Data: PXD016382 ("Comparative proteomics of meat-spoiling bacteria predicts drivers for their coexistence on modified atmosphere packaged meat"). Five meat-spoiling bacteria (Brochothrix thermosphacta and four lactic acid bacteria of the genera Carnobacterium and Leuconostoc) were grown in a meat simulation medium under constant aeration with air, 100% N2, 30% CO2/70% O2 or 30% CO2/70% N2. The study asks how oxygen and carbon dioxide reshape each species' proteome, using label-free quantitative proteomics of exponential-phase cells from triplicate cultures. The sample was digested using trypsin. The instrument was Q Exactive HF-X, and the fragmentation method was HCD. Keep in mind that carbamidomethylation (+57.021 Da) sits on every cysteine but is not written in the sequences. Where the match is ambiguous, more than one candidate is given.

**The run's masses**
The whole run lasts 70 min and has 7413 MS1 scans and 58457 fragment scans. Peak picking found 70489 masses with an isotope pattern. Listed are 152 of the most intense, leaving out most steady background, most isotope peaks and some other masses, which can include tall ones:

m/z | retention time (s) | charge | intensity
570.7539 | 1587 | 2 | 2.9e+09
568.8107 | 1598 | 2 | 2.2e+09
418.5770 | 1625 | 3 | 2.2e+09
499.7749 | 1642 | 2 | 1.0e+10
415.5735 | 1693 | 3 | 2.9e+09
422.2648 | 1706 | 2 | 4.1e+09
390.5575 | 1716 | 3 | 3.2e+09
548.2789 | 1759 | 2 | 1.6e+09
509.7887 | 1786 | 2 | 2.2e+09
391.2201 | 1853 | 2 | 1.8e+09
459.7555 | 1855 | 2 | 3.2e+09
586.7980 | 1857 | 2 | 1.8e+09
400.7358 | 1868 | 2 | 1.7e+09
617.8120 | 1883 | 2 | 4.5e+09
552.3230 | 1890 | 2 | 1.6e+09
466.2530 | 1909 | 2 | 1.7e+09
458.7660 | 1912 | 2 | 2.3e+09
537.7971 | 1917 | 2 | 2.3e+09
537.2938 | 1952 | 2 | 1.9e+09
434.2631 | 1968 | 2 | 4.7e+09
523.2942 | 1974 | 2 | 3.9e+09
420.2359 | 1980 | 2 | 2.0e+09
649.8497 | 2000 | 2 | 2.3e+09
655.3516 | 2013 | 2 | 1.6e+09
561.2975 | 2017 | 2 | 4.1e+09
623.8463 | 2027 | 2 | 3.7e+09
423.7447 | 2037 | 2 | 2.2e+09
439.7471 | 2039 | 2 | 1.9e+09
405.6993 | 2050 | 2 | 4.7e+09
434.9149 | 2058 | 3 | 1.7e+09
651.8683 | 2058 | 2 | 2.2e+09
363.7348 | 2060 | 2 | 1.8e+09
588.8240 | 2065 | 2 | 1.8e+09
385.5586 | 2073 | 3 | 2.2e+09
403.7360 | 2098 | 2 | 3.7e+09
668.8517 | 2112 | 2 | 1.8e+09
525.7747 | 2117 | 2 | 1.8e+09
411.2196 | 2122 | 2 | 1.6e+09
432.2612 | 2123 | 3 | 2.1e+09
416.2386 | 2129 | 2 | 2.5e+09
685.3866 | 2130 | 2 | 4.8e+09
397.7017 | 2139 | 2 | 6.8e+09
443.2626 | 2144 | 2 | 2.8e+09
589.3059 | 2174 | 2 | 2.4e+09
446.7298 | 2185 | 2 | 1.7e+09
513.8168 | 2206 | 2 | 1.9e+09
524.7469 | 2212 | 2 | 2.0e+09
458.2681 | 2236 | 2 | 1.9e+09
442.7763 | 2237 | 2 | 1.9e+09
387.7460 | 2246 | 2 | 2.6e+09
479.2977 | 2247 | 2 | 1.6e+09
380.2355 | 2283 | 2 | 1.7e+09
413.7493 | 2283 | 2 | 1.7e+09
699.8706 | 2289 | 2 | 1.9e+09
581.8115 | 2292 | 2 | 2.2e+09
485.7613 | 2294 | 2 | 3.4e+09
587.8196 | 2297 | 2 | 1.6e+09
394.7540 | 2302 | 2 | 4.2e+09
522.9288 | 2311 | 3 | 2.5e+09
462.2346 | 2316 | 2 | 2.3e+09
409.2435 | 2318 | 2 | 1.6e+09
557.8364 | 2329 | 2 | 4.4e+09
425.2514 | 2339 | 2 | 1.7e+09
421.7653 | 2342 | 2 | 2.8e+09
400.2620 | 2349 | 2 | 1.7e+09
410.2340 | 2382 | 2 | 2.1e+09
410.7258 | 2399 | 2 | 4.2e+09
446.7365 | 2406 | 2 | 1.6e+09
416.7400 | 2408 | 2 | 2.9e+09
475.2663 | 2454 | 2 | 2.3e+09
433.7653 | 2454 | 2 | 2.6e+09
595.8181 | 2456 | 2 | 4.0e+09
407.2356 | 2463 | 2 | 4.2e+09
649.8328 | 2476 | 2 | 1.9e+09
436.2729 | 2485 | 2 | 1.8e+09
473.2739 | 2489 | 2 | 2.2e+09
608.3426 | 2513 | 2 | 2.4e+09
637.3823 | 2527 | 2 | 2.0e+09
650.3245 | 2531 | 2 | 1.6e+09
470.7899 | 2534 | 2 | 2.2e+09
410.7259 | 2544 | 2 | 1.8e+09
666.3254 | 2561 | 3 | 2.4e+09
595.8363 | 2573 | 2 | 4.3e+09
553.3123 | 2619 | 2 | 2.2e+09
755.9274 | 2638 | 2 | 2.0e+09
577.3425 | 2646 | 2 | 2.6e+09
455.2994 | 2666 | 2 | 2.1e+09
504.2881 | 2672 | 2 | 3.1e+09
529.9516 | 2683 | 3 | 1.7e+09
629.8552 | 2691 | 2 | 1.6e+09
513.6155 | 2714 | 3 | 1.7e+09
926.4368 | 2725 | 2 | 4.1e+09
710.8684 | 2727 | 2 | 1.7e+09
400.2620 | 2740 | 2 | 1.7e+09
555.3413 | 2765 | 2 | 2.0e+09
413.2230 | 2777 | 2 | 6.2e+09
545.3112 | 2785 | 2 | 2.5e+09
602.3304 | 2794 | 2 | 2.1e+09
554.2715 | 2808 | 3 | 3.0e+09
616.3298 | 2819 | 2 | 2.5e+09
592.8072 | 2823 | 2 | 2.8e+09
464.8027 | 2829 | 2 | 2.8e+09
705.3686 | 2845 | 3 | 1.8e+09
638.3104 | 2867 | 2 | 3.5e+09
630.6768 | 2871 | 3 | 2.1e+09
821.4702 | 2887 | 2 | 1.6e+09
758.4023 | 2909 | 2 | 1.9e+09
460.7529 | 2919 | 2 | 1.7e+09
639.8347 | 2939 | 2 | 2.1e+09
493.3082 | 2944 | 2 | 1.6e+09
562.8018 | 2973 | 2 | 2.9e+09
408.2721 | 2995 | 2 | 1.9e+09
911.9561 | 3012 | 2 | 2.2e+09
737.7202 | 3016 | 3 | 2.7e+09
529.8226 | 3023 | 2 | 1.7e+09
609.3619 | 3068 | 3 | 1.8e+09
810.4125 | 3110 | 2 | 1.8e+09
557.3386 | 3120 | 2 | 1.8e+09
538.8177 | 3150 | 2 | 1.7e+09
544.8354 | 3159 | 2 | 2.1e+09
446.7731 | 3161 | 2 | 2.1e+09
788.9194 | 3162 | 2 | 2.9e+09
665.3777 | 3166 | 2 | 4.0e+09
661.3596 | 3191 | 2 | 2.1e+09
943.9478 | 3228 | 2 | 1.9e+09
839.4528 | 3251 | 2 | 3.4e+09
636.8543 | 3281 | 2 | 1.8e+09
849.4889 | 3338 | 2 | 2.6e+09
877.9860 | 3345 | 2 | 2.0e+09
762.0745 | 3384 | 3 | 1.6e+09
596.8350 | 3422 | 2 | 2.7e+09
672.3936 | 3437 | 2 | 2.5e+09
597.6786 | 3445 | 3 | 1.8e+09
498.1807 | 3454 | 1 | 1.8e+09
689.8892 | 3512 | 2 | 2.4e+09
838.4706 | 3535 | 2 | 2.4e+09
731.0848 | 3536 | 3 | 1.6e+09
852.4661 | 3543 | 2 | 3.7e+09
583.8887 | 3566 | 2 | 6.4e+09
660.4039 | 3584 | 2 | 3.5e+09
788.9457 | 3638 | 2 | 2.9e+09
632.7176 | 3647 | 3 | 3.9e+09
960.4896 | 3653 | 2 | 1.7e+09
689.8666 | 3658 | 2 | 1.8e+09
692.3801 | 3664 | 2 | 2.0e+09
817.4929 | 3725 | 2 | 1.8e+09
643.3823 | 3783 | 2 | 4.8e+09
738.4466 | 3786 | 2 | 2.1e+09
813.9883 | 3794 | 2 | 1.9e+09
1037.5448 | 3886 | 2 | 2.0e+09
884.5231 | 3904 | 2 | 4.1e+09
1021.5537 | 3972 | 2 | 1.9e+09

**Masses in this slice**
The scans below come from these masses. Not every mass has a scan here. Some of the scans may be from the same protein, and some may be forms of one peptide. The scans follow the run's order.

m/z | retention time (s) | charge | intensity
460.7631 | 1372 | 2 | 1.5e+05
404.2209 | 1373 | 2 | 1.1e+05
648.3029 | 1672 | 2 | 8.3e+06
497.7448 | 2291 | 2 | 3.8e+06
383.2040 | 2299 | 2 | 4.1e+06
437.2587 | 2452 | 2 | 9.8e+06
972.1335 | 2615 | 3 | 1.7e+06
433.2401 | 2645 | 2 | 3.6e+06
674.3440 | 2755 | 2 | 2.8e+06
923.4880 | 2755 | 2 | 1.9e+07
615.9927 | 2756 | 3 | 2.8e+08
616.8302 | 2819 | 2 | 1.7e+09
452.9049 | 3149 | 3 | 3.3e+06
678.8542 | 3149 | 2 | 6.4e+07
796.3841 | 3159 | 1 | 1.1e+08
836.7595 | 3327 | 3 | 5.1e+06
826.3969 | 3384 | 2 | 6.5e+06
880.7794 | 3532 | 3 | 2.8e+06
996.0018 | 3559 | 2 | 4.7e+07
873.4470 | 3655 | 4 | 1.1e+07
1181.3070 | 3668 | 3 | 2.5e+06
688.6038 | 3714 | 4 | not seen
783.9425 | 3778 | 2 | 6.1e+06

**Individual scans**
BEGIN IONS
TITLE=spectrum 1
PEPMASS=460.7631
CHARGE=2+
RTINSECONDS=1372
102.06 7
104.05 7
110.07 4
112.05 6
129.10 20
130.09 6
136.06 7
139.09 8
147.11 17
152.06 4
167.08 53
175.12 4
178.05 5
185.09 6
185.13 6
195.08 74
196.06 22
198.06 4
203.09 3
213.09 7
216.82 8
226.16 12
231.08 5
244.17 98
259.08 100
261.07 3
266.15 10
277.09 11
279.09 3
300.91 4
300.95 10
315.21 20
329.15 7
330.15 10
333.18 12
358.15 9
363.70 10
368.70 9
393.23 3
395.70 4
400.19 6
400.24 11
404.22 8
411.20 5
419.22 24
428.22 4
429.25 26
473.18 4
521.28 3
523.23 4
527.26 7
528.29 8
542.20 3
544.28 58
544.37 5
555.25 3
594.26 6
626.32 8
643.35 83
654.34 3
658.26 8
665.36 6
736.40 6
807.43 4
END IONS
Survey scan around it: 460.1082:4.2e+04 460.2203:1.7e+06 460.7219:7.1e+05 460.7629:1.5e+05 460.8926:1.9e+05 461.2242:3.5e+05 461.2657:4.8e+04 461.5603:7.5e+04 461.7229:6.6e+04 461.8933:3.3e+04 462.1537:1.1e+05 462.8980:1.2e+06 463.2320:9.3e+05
Annotation: {"y1 +R": 175.12, "y3 +PQ": 400.24, "y4 +Q": 528.29, "y5 +H": 665.36, "y5(2+)": 333.18, "y6 +A": 736.40, "y6(2+)": 368.70, "y7 +A": 807.43, "y7(2+)": 404.22, "b2 +LA": 185.13, "b4 +AH": 393.23, "b5 +Q": 521.28, "y7-NH3(2+)": 395.70, "imm H": 110.07}
Best match: LAAHQPQR [fair]
From: Exodeoxyribonuclease 7 large subunit (xseA, A0A291KHF5), if the peptide is right

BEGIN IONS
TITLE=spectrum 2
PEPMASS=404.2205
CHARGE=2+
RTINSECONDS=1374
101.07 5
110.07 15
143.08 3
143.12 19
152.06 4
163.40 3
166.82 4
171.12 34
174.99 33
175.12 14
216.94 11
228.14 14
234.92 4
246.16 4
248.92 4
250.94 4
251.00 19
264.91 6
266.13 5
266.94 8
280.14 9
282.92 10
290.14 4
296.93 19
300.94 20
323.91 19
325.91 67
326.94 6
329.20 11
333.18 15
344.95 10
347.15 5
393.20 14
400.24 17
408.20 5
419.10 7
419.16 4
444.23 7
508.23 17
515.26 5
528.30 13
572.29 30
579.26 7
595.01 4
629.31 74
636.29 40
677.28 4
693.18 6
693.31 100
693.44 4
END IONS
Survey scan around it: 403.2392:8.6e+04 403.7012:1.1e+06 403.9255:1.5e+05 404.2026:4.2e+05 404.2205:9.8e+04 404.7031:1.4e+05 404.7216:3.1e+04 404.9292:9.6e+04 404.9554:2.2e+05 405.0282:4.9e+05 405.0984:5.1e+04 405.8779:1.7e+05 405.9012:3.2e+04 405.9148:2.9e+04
Annotation: {"y1 +R": 175.12, "y3 +PQ": 400.24, "y4 +Q": 528.30, "y5(2+) +H": 333.18, "b2 +AA": 143.08, "b3 +H": 280.14, "b4 +Q": 408.20, "imm Q": 101.07, "imm H": 110.07}
Best match: AAHQPQR [speculative]
From: Exodeoxyribonuclease 7 large subunit (xseA, A0A291KHF5), if the peptide is right

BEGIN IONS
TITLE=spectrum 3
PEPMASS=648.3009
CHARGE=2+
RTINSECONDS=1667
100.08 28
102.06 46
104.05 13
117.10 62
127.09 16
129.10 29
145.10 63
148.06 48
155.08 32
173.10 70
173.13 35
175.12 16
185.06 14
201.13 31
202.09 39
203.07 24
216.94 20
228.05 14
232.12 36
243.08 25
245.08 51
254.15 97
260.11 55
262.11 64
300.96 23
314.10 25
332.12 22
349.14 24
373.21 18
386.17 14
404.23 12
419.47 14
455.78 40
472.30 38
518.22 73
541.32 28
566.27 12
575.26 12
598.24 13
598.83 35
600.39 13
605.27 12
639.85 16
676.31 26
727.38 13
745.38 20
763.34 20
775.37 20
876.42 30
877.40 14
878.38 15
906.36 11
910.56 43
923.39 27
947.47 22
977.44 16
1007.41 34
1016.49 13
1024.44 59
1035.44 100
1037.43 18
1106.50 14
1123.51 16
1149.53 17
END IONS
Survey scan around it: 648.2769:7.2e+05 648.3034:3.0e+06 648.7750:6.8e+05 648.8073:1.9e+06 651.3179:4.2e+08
Annotation: {"y1 +E": 148.06, "y2 +N": 262.11, "y3 +S": 349.14, "y8": 923.39, "y9 +T": 1024.44, "y10 +V": 1123.51, "b2 +AT": 173.10, "b4 +VT": 373.21, "b7 +DKE": 745.38, "b8 +M": 876.42, "b9 +A": 947.47, "y2-NH3": 245.08, "y3-NH3": 332.12, "y8-NH3": 906.36, "y9-NH3": 1007.41, "b2-H2O": 155.08, "b3-H2O": 254.15, "b7-H2O": 727.38, "b10-H2O": 1016.49, "b11-NH3(2+)": 566.27, "a2": 145.10, "imm E": 102.06, "imm M": 104.05}
Best match: ATVTDKEMASNE [firm]
From: Exodeoxyribonuclease 7 large subunit (xseA, A0A291KHF5)

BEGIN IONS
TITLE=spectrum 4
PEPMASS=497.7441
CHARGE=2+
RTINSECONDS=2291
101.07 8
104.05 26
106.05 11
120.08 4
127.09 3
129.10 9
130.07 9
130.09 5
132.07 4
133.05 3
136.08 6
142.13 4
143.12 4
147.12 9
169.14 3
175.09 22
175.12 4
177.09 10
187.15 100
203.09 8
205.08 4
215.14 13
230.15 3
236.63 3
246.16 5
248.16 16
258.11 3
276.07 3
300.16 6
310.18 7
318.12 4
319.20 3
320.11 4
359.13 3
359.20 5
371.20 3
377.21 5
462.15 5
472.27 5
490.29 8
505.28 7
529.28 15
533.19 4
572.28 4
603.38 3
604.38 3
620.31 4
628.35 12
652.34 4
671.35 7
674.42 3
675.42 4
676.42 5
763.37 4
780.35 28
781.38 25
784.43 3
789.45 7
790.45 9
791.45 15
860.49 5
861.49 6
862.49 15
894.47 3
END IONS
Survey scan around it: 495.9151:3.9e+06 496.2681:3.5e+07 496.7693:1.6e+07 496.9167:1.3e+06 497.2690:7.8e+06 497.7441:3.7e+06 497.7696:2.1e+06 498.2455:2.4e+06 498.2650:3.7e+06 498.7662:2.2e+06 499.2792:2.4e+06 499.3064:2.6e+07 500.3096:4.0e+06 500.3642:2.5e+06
Annotation: {"y1 +K": 147.12, "y2 +T": 248.16, "y3 +A": 319.20, "y4 +W": 505.28, "y5 +D": 620.31, "y6 +C": 780.35, "b2 +TI": 215.14, "y1-H2O": 129.10, "y1-NH3": 130.09, "y2-H2O": 230.15, "a2": 187.15, "CDW internal": 462.15, "CDWA internal": 533.19, "imm C(cam)": 133.05}
Best match: TICDWATK [firm]
From: 3-methyl-adenine DNA glycosylase I, constitutive (tag, A0A1D2K642)
Likely also present: MADAIIETK, 2+, precursor 496.27. Ions: b2 203.09, b3 318.12, y3 377.21, y4 490.29, y5 603.38, y6 674.42, y7 789.45, y8 860.49

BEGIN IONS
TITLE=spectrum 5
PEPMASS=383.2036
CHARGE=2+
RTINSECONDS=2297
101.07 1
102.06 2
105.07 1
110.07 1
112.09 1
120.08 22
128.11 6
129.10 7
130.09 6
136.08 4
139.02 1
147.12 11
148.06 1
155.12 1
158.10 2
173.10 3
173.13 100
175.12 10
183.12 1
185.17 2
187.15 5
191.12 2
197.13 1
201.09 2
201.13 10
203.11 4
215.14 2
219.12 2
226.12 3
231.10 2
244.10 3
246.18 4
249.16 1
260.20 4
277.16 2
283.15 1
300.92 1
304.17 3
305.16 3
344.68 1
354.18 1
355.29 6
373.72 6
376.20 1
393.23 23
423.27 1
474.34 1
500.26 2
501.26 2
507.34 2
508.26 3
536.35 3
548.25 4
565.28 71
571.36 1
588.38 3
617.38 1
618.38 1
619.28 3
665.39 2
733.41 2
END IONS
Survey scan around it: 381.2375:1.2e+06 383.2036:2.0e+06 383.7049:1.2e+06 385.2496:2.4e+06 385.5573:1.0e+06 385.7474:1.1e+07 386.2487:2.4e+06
Annotation: {"y1 +R": 175.12, "y3 +AF": 393.23, "y4 +D": 508.26, "y5 +G": 565.28, "b2 +SI": 201.13, "y1-NH3": 158.10, "y2-NH3": 305.16, "y3-NH3": 376.20, "b2-H2O": 183.12, "a2": 173.13, "AF-CO internal": 191.12, "AF internal": 219.12, "GDA internal": 244.10, "imm R-NH3": 112.09, "imm F": 120.08}
Best match: SIGDAFR [good]
From: 3-oxoacyl-[acyl-carrier-protein] synthase 2 (fabF, A0A1D2KUI8)

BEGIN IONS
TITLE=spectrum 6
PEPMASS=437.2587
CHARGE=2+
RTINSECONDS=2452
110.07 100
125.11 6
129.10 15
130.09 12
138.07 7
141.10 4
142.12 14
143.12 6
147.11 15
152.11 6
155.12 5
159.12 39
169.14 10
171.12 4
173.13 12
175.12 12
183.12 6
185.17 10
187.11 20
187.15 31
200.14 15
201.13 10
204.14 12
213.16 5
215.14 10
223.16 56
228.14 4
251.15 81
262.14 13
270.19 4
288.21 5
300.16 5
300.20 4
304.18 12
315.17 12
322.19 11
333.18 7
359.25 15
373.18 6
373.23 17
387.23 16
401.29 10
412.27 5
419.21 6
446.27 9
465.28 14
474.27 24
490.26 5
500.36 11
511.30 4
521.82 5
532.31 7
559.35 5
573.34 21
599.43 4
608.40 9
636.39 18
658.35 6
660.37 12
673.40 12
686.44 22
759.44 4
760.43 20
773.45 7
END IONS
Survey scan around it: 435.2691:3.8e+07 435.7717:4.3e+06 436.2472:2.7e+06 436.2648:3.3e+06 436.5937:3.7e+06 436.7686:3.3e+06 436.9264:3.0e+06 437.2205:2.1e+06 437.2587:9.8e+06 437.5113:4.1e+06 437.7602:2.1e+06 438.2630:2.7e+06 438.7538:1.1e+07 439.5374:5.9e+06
Annotation: {"y1 +K": 147.11, "y2 +G": 204.14, "y3 +E": 333.18, "y4 +L": 446.27, "y5 +L": 559.35, "y6 +N": 673.40, "y7 +S": 760.43, "b2 +LS": 201.13, "b3 +N": 315.17, "y1-H2O": 129.10, "y1-NH3": 130.09, "y2-NH3": 187.11, "b2-H2O": 183.12, "a2": 173.13}
Best match: LSNLLEGK [good]
From: Exodeoxyribonuclease 7 large subunit (xseA, A0A291KHF5)

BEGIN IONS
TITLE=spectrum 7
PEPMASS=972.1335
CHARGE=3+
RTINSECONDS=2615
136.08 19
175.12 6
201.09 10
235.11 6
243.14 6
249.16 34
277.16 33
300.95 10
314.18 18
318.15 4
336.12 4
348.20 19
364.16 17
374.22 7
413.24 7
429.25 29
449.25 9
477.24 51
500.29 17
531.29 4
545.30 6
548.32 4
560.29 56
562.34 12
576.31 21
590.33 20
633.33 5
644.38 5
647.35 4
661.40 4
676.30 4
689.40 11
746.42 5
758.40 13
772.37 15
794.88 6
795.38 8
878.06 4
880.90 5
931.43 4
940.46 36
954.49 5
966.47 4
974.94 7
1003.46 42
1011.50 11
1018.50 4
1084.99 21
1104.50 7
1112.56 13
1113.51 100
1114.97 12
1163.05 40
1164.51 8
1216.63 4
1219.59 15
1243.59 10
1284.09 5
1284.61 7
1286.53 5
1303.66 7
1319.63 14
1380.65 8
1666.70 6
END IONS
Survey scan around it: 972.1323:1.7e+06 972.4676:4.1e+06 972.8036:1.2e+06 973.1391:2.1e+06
Annotation: {"y1 +R": 175.12, "y4 +GAA": 374.22, "y6 +GE": 560.29, "y8 +PN[Deamidated]": 772.37, "y10 +PA": 940.46, "y11 +A": 1011.50, "y12 +T": 1112.56, "y13 +M": 1243.59, "y14 +H": 1380.65, "y16(2+) +AH": 794.88, "y18(2+) +GD": 880.90, "y19(2+) +T": 931.43, "y20(2+) +S": 974.94, "y21(2+) +G": 1003.46, "y22(2+) +Y": 1084.99, "y23(2+) +G": 1113.51, "y24(2+) +V": 1163.05, "y25(2+) +L": 1219.59, "y26(2+) +E": 1284.09, "y27(2+) +A": 1319.63, "b2 +IY": 277.16, "b3 +A": 348.20, "b4 +E": 477.24, "b5 +L": 590.33, "b6 +V": 689.40, "b7 +G": 746.42, "y23-H2O(2+)": 1104.50, "a2": 249.16, "a4": 449.25, "a5": 562.34, "a6": 661.40, "AE internal": 201.09, "YA internal": 235.11, "EL internal": 243.14, "AEL internal": 314.18, "YAE internal": 364.16, "AELV internal": 413.24, "imm Y": 136.08, "y16(2+)+i": 795.38}
Best match: IYAELVGYGSTGDAHHMTAPAPN[Deamidated]GEGAAR [firm]
From: 3-oxoacyl-[acyl-carrier-protein] synthase 2 (fabF, A0A1D2KUI8)

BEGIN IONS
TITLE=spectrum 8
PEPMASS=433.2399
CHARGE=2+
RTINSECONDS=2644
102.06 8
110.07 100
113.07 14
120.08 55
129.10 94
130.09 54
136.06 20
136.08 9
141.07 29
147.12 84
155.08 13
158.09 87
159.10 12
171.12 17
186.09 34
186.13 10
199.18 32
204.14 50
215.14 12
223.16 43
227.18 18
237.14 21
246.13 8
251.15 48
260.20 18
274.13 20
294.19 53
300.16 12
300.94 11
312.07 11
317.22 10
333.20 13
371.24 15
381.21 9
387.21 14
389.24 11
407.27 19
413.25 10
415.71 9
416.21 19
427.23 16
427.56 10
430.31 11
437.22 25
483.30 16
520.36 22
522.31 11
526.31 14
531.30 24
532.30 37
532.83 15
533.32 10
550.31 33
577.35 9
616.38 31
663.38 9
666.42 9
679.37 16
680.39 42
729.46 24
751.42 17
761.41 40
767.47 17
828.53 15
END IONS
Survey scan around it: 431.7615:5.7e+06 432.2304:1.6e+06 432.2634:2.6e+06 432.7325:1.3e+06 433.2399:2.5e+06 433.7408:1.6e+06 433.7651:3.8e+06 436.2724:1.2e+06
Annotation: {"y1 +K": 147.12, "y2 +F": 294.19, "y3 +I": 407.27, "y4 +L": 520.36, "y5 +C": 680.39, "y6 +A": 751.42, "b2 +NA": 186.09, "y1-H2O": 129.10, "y1-NH3": 130.09, "a2": 158.09, "CLI internal": 387.21, "imm F": 120.08, "a2+i": 159.10}
Best match: NACLIFK [firm]
From: 3-oxoacyl-[acyl-carrier-protein] synthase 2 (fabF, A0A1D2KUI8)

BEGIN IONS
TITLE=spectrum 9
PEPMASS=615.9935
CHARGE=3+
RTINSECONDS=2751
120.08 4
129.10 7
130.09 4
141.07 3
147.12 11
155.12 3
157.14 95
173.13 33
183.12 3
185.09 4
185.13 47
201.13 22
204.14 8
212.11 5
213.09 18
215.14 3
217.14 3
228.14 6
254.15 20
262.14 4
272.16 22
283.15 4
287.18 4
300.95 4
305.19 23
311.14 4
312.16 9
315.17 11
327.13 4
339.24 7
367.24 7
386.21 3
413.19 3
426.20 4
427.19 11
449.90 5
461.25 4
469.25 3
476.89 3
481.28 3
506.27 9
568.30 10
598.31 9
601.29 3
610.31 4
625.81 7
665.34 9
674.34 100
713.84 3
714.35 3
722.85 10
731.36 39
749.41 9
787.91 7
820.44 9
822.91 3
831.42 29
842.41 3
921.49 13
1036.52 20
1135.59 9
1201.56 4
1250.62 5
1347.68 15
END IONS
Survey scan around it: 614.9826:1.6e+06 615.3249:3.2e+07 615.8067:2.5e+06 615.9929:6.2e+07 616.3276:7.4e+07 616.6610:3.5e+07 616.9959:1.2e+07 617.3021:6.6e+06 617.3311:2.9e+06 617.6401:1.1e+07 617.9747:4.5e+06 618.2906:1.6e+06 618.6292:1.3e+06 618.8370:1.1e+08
Annotation: {"y1 +K": 147.12, "y2 +D": 262.14, "y4 +PF": 506.27, "y6 +SR": 749.41, "y7 +A": 820.44, "y8 +T": 921.49, "y8(2+)": 461.25, "y9 +D": 1036.52, "y10 +V": 1135.59, "y10(2+)": 568.30, "y11 +D": 1250.62, "y11(2+)": 625.81, "y12 +P": 1347.68, "y12(2+)": 674.34, "y13(2+) +N": 731.36, "y14(2+) +L": 787.91, "y15(2+) +S": 831.42, "b2 +AL": 185.13, "b3 +S": 272.16, "y1-H2O": 129.10, "y1-NH3": 130.09, "y12-H2O(2+)": 665.34, "y13-NH3(2+)": 722.85, "y15-NH3(2+)": 822.91, "b3-H2O": 254.15, "b4-H2O": 367.24, "b5-H2O": 481.28, "a2": 157.14, "LS-CO internal": 173.13, "LS-H2O internal": 183.12, "PD-CO internal": 185.09, "LS internal": 201.13, "NP internal": 212.11, "PD internal": 213.09, "LN internal": 228.14, "SLN internal": 315.17, "NPD internal": 327.13, "NPDV internal": 426.20, "PDVD internal": 427.19, "imm F": 120.08}
Best match: ALSLNPDVDTASRPFDK [firm]
From: 3-oxoacyl-[acyl-carrier-protein] synthase 2 (fabF, A0A1D2KUI8)

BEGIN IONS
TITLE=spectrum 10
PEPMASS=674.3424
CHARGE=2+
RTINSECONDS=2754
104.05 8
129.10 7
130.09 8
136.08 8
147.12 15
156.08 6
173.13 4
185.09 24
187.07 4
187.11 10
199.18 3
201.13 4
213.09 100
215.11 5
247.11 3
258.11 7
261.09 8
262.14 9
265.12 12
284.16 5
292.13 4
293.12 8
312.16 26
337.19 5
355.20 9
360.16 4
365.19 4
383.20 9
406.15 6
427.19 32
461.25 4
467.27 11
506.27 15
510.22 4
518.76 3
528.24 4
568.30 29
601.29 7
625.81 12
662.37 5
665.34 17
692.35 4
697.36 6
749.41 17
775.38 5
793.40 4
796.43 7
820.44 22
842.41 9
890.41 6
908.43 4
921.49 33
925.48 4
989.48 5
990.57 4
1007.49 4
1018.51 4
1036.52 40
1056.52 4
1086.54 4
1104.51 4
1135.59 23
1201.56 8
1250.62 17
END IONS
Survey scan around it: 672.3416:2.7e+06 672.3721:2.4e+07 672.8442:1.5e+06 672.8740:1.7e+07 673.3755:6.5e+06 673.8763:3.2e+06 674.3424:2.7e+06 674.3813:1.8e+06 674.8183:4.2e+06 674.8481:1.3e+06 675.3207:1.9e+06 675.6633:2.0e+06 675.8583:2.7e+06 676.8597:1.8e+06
Relative to scan 9, the neutral mass is about 498.29 Da lighter. The two peak together, so the shorter may have broken off the longer in the ion source. The peaks in common include that scan's y7, y8, y8(2+), y9, y10, y10(2+), y11 and y11(2+).
Annotation: {"y1 +K": 147.12, "y2 +D": 262.14, "y4 +PF": 506.27, "y5 +R": 662.37, "y6 +S": 749.41, "y7 +A": 820.44, "y8 +T": 921.49, "y8(2+)": 461.25, "y9 +D": 1036.52, "y9(2+)": 518.76, "y10 +V": 1135.59, "y10(2+)": 568.30, "y11 +D": 1250.62, "y11(2+)": 625.81, "b2 +PD": 213.09, "b3 +V": 312.16, "b4 +D": 427.19, "b5 +T": 528.24, "b8 +ASR": 842.41, "b10 +PF": 1086.54, "b11 +D": 1201.56, "b11(2+)": 601.29, "y1-H2O": 129.10, "y1-NH3": 130.09, "y9-H2O": 1018.51, "b5-H2O": 510.22, "a2": 185.09, "a3": 284.16, "precursor-H2O(2+)": 665.34, "DV-CO internal": 187.11, "DV internal": 215.11, "PFD internal": 360.16}
Best match: PDVDTASRPFDK [firm]
From: 3-oxoacyl-[acyl-carrier-protein] synthase 2 (fabF, A0A1D2KUI8)

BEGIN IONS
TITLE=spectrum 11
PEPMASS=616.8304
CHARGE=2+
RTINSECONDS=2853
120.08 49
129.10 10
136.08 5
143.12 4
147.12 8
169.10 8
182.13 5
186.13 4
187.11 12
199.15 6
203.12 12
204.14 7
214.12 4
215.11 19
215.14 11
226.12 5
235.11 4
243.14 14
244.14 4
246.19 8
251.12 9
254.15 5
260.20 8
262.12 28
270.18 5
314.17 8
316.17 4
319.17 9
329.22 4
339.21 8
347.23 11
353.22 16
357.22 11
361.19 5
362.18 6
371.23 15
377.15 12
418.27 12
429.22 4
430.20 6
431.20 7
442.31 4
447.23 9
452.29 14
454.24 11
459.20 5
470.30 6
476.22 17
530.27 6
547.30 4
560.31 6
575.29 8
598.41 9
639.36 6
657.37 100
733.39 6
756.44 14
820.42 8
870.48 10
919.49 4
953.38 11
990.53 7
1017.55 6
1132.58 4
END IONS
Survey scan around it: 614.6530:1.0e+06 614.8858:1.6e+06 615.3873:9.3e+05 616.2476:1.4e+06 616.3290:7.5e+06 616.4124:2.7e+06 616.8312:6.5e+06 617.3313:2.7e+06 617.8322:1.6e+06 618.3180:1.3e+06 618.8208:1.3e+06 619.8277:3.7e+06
Annotation: {"y1 +K": 147.12, "y2 +G": 204.14, "y3 +D": 319.17, "y4 +Q": 447.23, "y5 +L": 560.31, "y6 +P": 657.37, "y7 +V": 756.44, "y8 +N": 870.48, "y9 +F": 1017.55, "y10 +D": 1132.58, "b2 +VD": 215.11, "b3 +F": 362.18, "b4 +N": 476.22, "b5 +V": 575.29, "y1-H2O": 129.10, "y2-H2O": 186.13, "y4-H2O": 429.22, "y4-NH3": 430.20, "y6-H2O": 639.36, "b4-NH3": 459.20, "a2": 187.11, "a5": 547.30, "NV internal": 214.12, "FN internal": 262.12, "PLQ internal": 339.21, "FNV internal": 361.19, "DFN internal": 377.15, "PLQD internal": 454.24, "imm F": 120.08}
Best match: VDFNVPLQDGK isolated at M+1 [good]
From: Phosphoglycerate kinase (pgk, A0A1D2KJJ8)

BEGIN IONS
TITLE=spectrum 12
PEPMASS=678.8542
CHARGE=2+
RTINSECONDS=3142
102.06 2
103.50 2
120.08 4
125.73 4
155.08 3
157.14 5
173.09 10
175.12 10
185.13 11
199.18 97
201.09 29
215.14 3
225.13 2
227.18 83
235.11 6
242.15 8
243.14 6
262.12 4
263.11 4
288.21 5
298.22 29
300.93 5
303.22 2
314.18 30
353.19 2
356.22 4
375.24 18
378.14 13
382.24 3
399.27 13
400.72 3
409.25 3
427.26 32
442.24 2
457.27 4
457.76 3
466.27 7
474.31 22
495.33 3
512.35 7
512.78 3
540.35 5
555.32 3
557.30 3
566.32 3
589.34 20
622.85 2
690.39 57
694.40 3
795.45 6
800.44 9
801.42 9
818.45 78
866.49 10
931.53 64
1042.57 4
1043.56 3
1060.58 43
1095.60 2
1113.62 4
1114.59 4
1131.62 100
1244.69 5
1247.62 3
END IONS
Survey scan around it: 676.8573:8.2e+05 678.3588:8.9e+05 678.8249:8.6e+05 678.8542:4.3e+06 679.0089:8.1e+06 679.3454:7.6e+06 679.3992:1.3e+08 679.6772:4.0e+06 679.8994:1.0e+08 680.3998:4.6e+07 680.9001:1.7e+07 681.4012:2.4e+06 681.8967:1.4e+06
Annotation: {"y2 +RK": 303.22, "y5 +YID": 694.40, "y6 +T": 795.45, "y7 +A": 866.49, "b2 +DF": 263.11, "b3 +D": 378.14, "a2": 235.11, "imm F": 120.08}
Best match: DFDIATYIDRK [good]
From: 3-oxoacyl-[acyl-carrier-protein] synthase 2 (fabF, A0A1D2KUI8)

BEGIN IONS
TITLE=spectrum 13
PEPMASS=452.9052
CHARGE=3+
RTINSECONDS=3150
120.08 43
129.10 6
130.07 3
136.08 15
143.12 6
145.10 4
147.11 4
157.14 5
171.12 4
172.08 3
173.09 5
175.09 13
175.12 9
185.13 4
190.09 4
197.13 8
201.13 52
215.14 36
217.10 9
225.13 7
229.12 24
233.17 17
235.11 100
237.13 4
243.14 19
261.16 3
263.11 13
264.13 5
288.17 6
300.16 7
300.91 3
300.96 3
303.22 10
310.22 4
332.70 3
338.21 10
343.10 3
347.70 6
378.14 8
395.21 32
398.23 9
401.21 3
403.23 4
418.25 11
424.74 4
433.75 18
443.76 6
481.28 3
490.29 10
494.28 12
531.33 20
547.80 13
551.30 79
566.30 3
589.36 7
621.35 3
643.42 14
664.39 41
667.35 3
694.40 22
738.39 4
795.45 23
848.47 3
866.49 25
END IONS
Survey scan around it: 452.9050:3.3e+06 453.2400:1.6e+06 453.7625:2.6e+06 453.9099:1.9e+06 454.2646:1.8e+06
Same neutral mass as scan 12, at another charge and at about the same time. The peaks in common include that scan's b2, b3, y2, y5, y6 and y7.
Annotation: {"y1 +K": 147.11, "y2 +R": 303.22, "y3 +D": 418.25, "y4 +I": 531.33, "y5 +Y": 694.40, "y5(2+)": 347.70, "y6 +T": 795.45, "y6(2+)": 398.23, "y7 +A": 866.49, "y7(2+)": 433.75, "y8(2+) +I": 490.29, "y9(2+) +D": 547.80, "b2 +DF": 263.11, "b3 +D": 378.14, "y1-H2O": 129.10, "y7-H2O": 848.47, "y7-H2O(2+)": 424.74, "y8-H2O(2+)": 481.28, "a2": 235.11, "AT-CO internal": 145.10, "IA-CO internal": 157.14, "AT internal": 173.09, "IA internal": 185.13, "DI-CO internal": 201.13, "DI internal": 229.12, "DIA internal": 300.16, "imm F": 120.08, "imm Y": 136.08}
Best match: DFDIATYIDRK [firm]
From: 3-oxoacyl-[acyl-carrier-protein] synthase 2 (fabF, A0A1D2KUI8)

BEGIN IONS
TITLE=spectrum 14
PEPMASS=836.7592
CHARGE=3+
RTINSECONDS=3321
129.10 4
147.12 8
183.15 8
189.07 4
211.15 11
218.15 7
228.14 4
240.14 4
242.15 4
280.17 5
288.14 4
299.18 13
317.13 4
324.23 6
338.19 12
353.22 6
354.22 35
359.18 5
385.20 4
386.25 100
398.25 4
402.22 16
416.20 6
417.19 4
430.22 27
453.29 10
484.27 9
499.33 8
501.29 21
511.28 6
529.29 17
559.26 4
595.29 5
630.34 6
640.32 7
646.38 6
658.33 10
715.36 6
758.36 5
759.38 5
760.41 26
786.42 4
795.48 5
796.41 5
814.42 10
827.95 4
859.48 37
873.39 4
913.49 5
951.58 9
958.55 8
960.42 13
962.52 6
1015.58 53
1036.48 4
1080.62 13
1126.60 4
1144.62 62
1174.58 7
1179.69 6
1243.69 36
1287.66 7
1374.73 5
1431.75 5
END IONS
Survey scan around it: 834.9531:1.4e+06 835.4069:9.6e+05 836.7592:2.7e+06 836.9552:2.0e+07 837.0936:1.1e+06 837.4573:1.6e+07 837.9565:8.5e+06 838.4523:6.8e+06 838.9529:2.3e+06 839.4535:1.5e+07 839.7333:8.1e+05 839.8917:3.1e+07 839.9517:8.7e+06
Annotation: {"y2 +YR": 338.19, "y5 +AAD": 595.29, "y6 +Y": 758.36, "y7 +D": 873.39, "y8 +S": 960.42, "y19(2+)": 1036.48, "b2 +IP": 211.15, "b3 +I": 324.23, "a2": 183.15}
Best match: IPIISAVGHETDTTLSDYAADYR [good]
From: Exodeoxyribonuclease 7 large subunit (xseA, A0A291KHF5)
Likely also present: AGLGMVEGVVNM[Oxidation]IPAAK, 2+, precursor 836.95. Ions: y1 147.12, y2 218.15, b3 242.15, b4 299.18, y4 386.25, b5 430.22, y5 499.33, b6 529.29, b7 658.33, b8 715.36, y7 760.41, b9 814.42, y8 859.48, b10 913.49, y9 958.55, y10 1015.58, y11 1144.62, b12 1174.58, y12 1243.69, b13 1287.66, y13 1374.73, y14 1431.75

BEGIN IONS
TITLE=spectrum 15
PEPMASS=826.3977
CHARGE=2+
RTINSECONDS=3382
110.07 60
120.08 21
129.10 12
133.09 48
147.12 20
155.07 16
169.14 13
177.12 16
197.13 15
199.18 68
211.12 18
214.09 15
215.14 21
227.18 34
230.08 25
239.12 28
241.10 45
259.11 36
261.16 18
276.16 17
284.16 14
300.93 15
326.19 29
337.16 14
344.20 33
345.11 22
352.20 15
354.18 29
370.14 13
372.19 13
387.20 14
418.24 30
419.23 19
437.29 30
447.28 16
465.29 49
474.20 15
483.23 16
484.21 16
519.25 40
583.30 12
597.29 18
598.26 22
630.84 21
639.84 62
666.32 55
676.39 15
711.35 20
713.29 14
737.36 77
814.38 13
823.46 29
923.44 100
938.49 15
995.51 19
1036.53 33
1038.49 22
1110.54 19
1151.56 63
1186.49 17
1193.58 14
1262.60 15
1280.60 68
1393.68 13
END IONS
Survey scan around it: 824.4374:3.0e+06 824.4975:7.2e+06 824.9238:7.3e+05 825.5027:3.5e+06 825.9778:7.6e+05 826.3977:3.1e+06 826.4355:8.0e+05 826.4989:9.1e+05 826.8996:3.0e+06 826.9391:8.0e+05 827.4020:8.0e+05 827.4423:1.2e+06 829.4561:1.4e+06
Annotation: {"y1 +K": 147.12, "y2 +E": 276.16, "y4 +NE": 519.25, "y5 +F": 666.32, "y6 +A": 737.36, "y7 +W": 923.44, "y8 +L": 1036.53, "y9 +D": 1151.56, "y10 +E": 1280.60, "y11 +I": 1393.68, "b4": 259.11, "b5 +I": 372.19, "y1-H2O": 129.10, "y3-H2O": 387.20, "b4-H2O": 241.10, "b5-H2O": 354.18, "b6-H2O": 483.23, "b7-H2O": 598.26, "a5": 344.20, "imm F": 120.08}
Best match: GGGSIEDLWAFNEEK [firm]
From: Exodeoxyribonuclease 7 large subunit (xseA, A0A291KHF5)

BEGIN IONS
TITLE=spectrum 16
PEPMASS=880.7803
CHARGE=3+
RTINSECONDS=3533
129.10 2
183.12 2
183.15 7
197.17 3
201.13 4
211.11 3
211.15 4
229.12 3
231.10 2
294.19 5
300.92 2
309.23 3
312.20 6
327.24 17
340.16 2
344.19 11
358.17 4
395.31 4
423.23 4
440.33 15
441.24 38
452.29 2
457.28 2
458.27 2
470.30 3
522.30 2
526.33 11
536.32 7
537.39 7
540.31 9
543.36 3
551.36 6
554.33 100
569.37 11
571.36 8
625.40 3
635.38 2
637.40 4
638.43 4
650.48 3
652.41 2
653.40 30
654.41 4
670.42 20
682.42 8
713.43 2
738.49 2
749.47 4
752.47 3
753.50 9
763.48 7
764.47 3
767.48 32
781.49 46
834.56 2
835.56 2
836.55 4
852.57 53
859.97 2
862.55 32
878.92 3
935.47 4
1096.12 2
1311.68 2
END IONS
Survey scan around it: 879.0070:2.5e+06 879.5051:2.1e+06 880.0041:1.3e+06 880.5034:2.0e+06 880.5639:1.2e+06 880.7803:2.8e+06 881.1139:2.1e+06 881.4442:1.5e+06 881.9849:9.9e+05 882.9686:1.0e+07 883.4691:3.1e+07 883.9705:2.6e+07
Annotation: {"y2 +FK": 294.19, "y16(2+)": 878.92, "y17(2+) +L": 935.47, "b2 +EV": 229.12, "b3 +E": 358.17, "y1-H2O": 129.10, "b2-H2O": 211.11, "b3-H2O": 340.16, "a2": 201.13}
Best match: EVEVNTVLSN[Deamidated]SFGFGGHNACLIFK [speculative] / EVEVNTVLSNSFGFGGHN[Deamidated]ACLIFK [speculative]
The doubt is over which residue is modified.
From: 3-oxoacyl-[acyl-carrier-protein] synthase 2 (fabF, A0A1D2KUI8), if the peptide is right

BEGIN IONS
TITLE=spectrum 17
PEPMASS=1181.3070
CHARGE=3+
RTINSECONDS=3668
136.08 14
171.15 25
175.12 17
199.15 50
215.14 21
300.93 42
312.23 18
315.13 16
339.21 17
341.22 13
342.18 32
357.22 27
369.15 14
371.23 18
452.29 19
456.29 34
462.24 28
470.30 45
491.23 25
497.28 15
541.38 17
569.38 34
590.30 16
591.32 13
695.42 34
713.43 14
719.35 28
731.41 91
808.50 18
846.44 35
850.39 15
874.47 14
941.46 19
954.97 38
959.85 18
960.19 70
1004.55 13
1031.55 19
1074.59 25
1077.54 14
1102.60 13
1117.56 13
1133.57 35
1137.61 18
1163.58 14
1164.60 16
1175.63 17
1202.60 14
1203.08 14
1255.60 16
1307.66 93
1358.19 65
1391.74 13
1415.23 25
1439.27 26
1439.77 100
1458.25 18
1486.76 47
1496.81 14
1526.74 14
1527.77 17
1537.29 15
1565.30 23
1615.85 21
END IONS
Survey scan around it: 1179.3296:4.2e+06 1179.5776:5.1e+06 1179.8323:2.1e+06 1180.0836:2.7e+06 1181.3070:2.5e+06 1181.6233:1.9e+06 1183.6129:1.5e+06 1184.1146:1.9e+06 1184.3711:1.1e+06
Annotation: {"y1 +R": 175.12, "y7": 731.41, "y8 +N[Deamidated]": 846.44, "y10 +GK": 1031.55, "y11 +A": 1102.60, "y23(2+)": 1202.60, "y25(2+) +PL": 1307.66, "y26(2+) +T": 1358.19, "y28(2+) +SI": 1458.25, "y29(2+) +G": 1486.76, "b2 +VV": 199.15, "b3 +I": 312.23, "b5 +TG": 470.30, "b6 +V": 569.38, "b8 +GS": 713.43, "y30-NH3(2+)": 1527.77, "b5-H2O": 452.29, "b8-H2O": 695.42, "b9-H2O": 808.50, "a2": 171.15, "a6": 541.38, "IT internal": 215.14, "ENA internal": 315.13, "VGSI internal": 357.22, "VITG internal": 371.23}
Best match: VVITGVGSITPLGNTAEESWENALAGKN[Deamidated]GVGELTR isolated at M+1 [good]
From: 3-oxoacyl-[acyl-carrier-protein] synthase 2 (fabF, A0A1D2KUI8)

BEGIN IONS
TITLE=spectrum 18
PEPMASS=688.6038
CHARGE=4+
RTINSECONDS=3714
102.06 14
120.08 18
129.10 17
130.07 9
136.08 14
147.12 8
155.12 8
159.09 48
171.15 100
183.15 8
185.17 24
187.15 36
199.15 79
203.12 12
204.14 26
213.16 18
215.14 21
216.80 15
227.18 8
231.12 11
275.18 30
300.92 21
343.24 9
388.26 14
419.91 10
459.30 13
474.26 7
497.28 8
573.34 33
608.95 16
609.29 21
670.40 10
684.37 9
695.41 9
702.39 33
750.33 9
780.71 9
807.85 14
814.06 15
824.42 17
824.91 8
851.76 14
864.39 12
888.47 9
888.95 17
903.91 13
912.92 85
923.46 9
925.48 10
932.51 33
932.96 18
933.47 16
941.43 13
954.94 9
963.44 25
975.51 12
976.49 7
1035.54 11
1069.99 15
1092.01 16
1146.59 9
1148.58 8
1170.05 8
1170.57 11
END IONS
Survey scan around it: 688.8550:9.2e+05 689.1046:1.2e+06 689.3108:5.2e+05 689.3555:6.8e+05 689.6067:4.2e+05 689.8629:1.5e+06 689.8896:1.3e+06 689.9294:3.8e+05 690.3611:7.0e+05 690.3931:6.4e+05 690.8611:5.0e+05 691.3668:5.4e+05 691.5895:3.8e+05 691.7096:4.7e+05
Annotation: {"y1 +K": 147.12, "y2 +G": 204.14, "y3 +A": 275.18, "y4 +L": 388.26, "y5 +A": 459.30, "y6 +N": 573.34, "y7 +E": 702.39, "y8 +W": 888.47, "y9 +S": 975.51, "y15(2+)": 807.85, "y16(2+) +L": 864.39, "y17(2+) +P": 912.92, "y18(2+) +T": 963.44, "y21(2+) +GSI": 1092.01, "y23(2+) +GV": 1170.05, "b2 +VV": 199.15, "y1-H2O": 129.10, "y7-H2O": 684.37, "y17-H2O(2+)": 903.91, "y18-NH3(2+)": 954.94, "b8-H2O": 695.41, "a2": 171.15, "VI-CO internal": 185.17, "IT-CO internal": 187.15, "VI internal": 213.16, "IT internal": 215.14, "imm E": 102.06, "imm W": 159.09}
Best match: VVITGVGSITPLGNTAEESWENALAGK and a calcium ion in place of two protons (+37.947 Da), position not fixed by the fragments [good]
From: 3-oxoacyl-[acyl-carrier-protein] synthase 2 (fabF, A0A1D2KUI8)

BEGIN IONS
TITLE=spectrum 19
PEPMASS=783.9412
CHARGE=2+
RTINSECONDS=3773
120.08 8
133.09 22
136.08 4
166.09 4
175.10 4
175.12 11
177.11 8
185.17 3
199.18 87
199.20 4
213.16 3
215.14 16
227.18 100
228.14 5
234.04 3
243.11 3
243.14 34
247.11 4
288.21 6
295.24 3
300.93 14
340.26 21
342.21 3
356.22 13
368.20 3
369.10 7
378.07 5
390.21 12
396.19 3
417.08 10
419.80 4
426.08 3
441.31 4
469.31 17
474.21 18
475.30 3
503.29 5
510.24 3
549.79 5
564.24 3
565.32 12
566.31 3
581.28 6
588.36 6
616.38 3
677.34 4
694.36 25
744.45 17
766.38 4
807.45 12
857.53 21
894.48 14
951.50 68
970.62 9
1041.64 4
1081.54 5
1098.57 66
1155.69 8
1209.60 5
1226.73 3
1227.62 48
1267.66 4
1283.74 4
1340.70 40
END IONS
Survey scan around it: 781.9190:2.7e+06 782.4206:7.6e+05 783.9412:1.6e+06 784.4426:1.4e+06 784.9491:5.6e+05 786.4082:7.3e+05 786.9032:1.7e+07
Annotation: {"y1 +R": 175.12, "y2 +L": 288.21, "y4 +NY": 565.32, "y5 +E": 694.36, "y6 +I": 807.45, "y7 +S": 894.48, "y8 +G": 951.50, "y9 +F": 1098.57, "y9(2+)": 549.79, "y10 +E": 1227.62, "y11 +I": 1340.70, "b2 +II": 227.18, "b3 +I": 340.26, "b4 +E": 469.31, "b5 +F": 616.38, "y5-NH3": 677.34, "y9-NH3": 1081.54, "y10-H2O": 1209.60, "a2": 199.18, "a4": 441.31, "IE-CO internal": 215.14, "IE internal": 243.14, "IIE internal": 356.22, "IEF internal": 390.21, "IIEF internal": 503.29, "imm F": 120.08, "imm Y": 136.08}
Best match: IIIEFGSIENYLR [firm]
From: 3-methyl-adenine DNA glycosylase I, constitutive (tag, A0A1D2K642)
Likely also present: GNLGANAILGVSIAAAR, 2+, precursor 784.46. Ions: y6 588.36, y8 744.45, y9 857.53, y12 1155.69

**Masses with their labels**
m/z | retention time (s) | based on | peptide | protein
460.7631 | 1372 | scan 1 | LAAHQPQR (uncertain) | xseA, if the peptide is right
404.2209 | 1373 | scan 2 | AAHQPQR (only a guess) | xseA, if the peptide is right
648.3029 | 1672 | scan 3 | ATVTDKEMASNE | xseA
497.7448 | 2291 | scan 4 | TICDWATK | tag
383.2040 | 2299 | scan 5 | SIGDAFR | fabF
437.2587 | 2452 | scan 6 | LSNLLEGK | xseA
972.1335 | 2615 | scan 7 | IYAELVGYGSTGDAHHMTAPAPN[Deamidated]GEGAAR | fabF
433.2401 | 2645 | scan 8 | NACLIFK | fabF
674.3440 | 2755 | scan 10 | PDVDTASRPFDK | fabF
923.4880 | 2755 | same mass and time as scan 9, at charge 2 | ALSLNPDVDTASRPFDK | fabF
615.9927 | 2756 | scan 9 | ALSLNPDVDTASRPFDK | fabF
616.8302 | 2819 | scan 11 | VDFNVPLQDGK isolated at M+1 | pgk
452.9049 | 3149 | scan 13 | DFDIATYIDRK | fabF
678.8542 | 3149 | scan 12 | DFDIATYIDRK | fabF
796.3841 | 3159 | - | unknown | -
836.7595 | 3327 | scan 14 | IPIISAVGHETDTTLSDYAADYR | xseA
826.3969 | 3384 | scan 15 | GGGSIEDLWAFNEEK | xseA
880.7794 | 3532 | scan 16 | EVEVNTVLSN[Deamidated]SFGFGGHNACLIFK (only a guess) | fabF, if the peptide is right
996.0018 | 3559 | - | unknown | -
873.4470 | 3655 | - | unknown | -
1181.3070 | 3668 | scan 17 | VVITGVGSITPLGNTAEESWENALAGKN[Deamidated]GVGELTR isolated at M+1 | fabF
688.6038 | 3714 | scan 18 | VVITGVGSITPLGNTAEESWENALAGK, carrying a calcium ion in place of two protons (+37.947 Da) at an undetermined site | fabF
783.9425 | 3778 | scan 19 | IIIEFGSIENYLR | tag

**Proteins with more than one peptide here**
- Scans 3, 6, 14 and 15: 4 peptides of Exodeoxyribonuclease 7 large subunit (xseA, A0A291KHF5). These scans cover residues 210-224, 234-256, 330-337 and 444-455 of its 455 residues. Scans 1 and 2 may belong here too.
- Scans 4 and 19: 2 peptides of 3-methyl-adenine DNA glycosylase I, constitutive (tag, A0A1D2K642). These scans cover residues 2-9 and 106-118 of its 188 residues.
- Scans 5, 7, 8, 9, 10, 12, 13, 17 and 18: 8 peptides of 3-oxoacyl-[acyl-carrier-protein] synthase 2 (fabF, A0A1D2KUI8). These scans cover residues 5-39, 55-65, 169-175, 207-223, 252-280 and 402-408 of its 412 residues. Scan 16 may belong here too.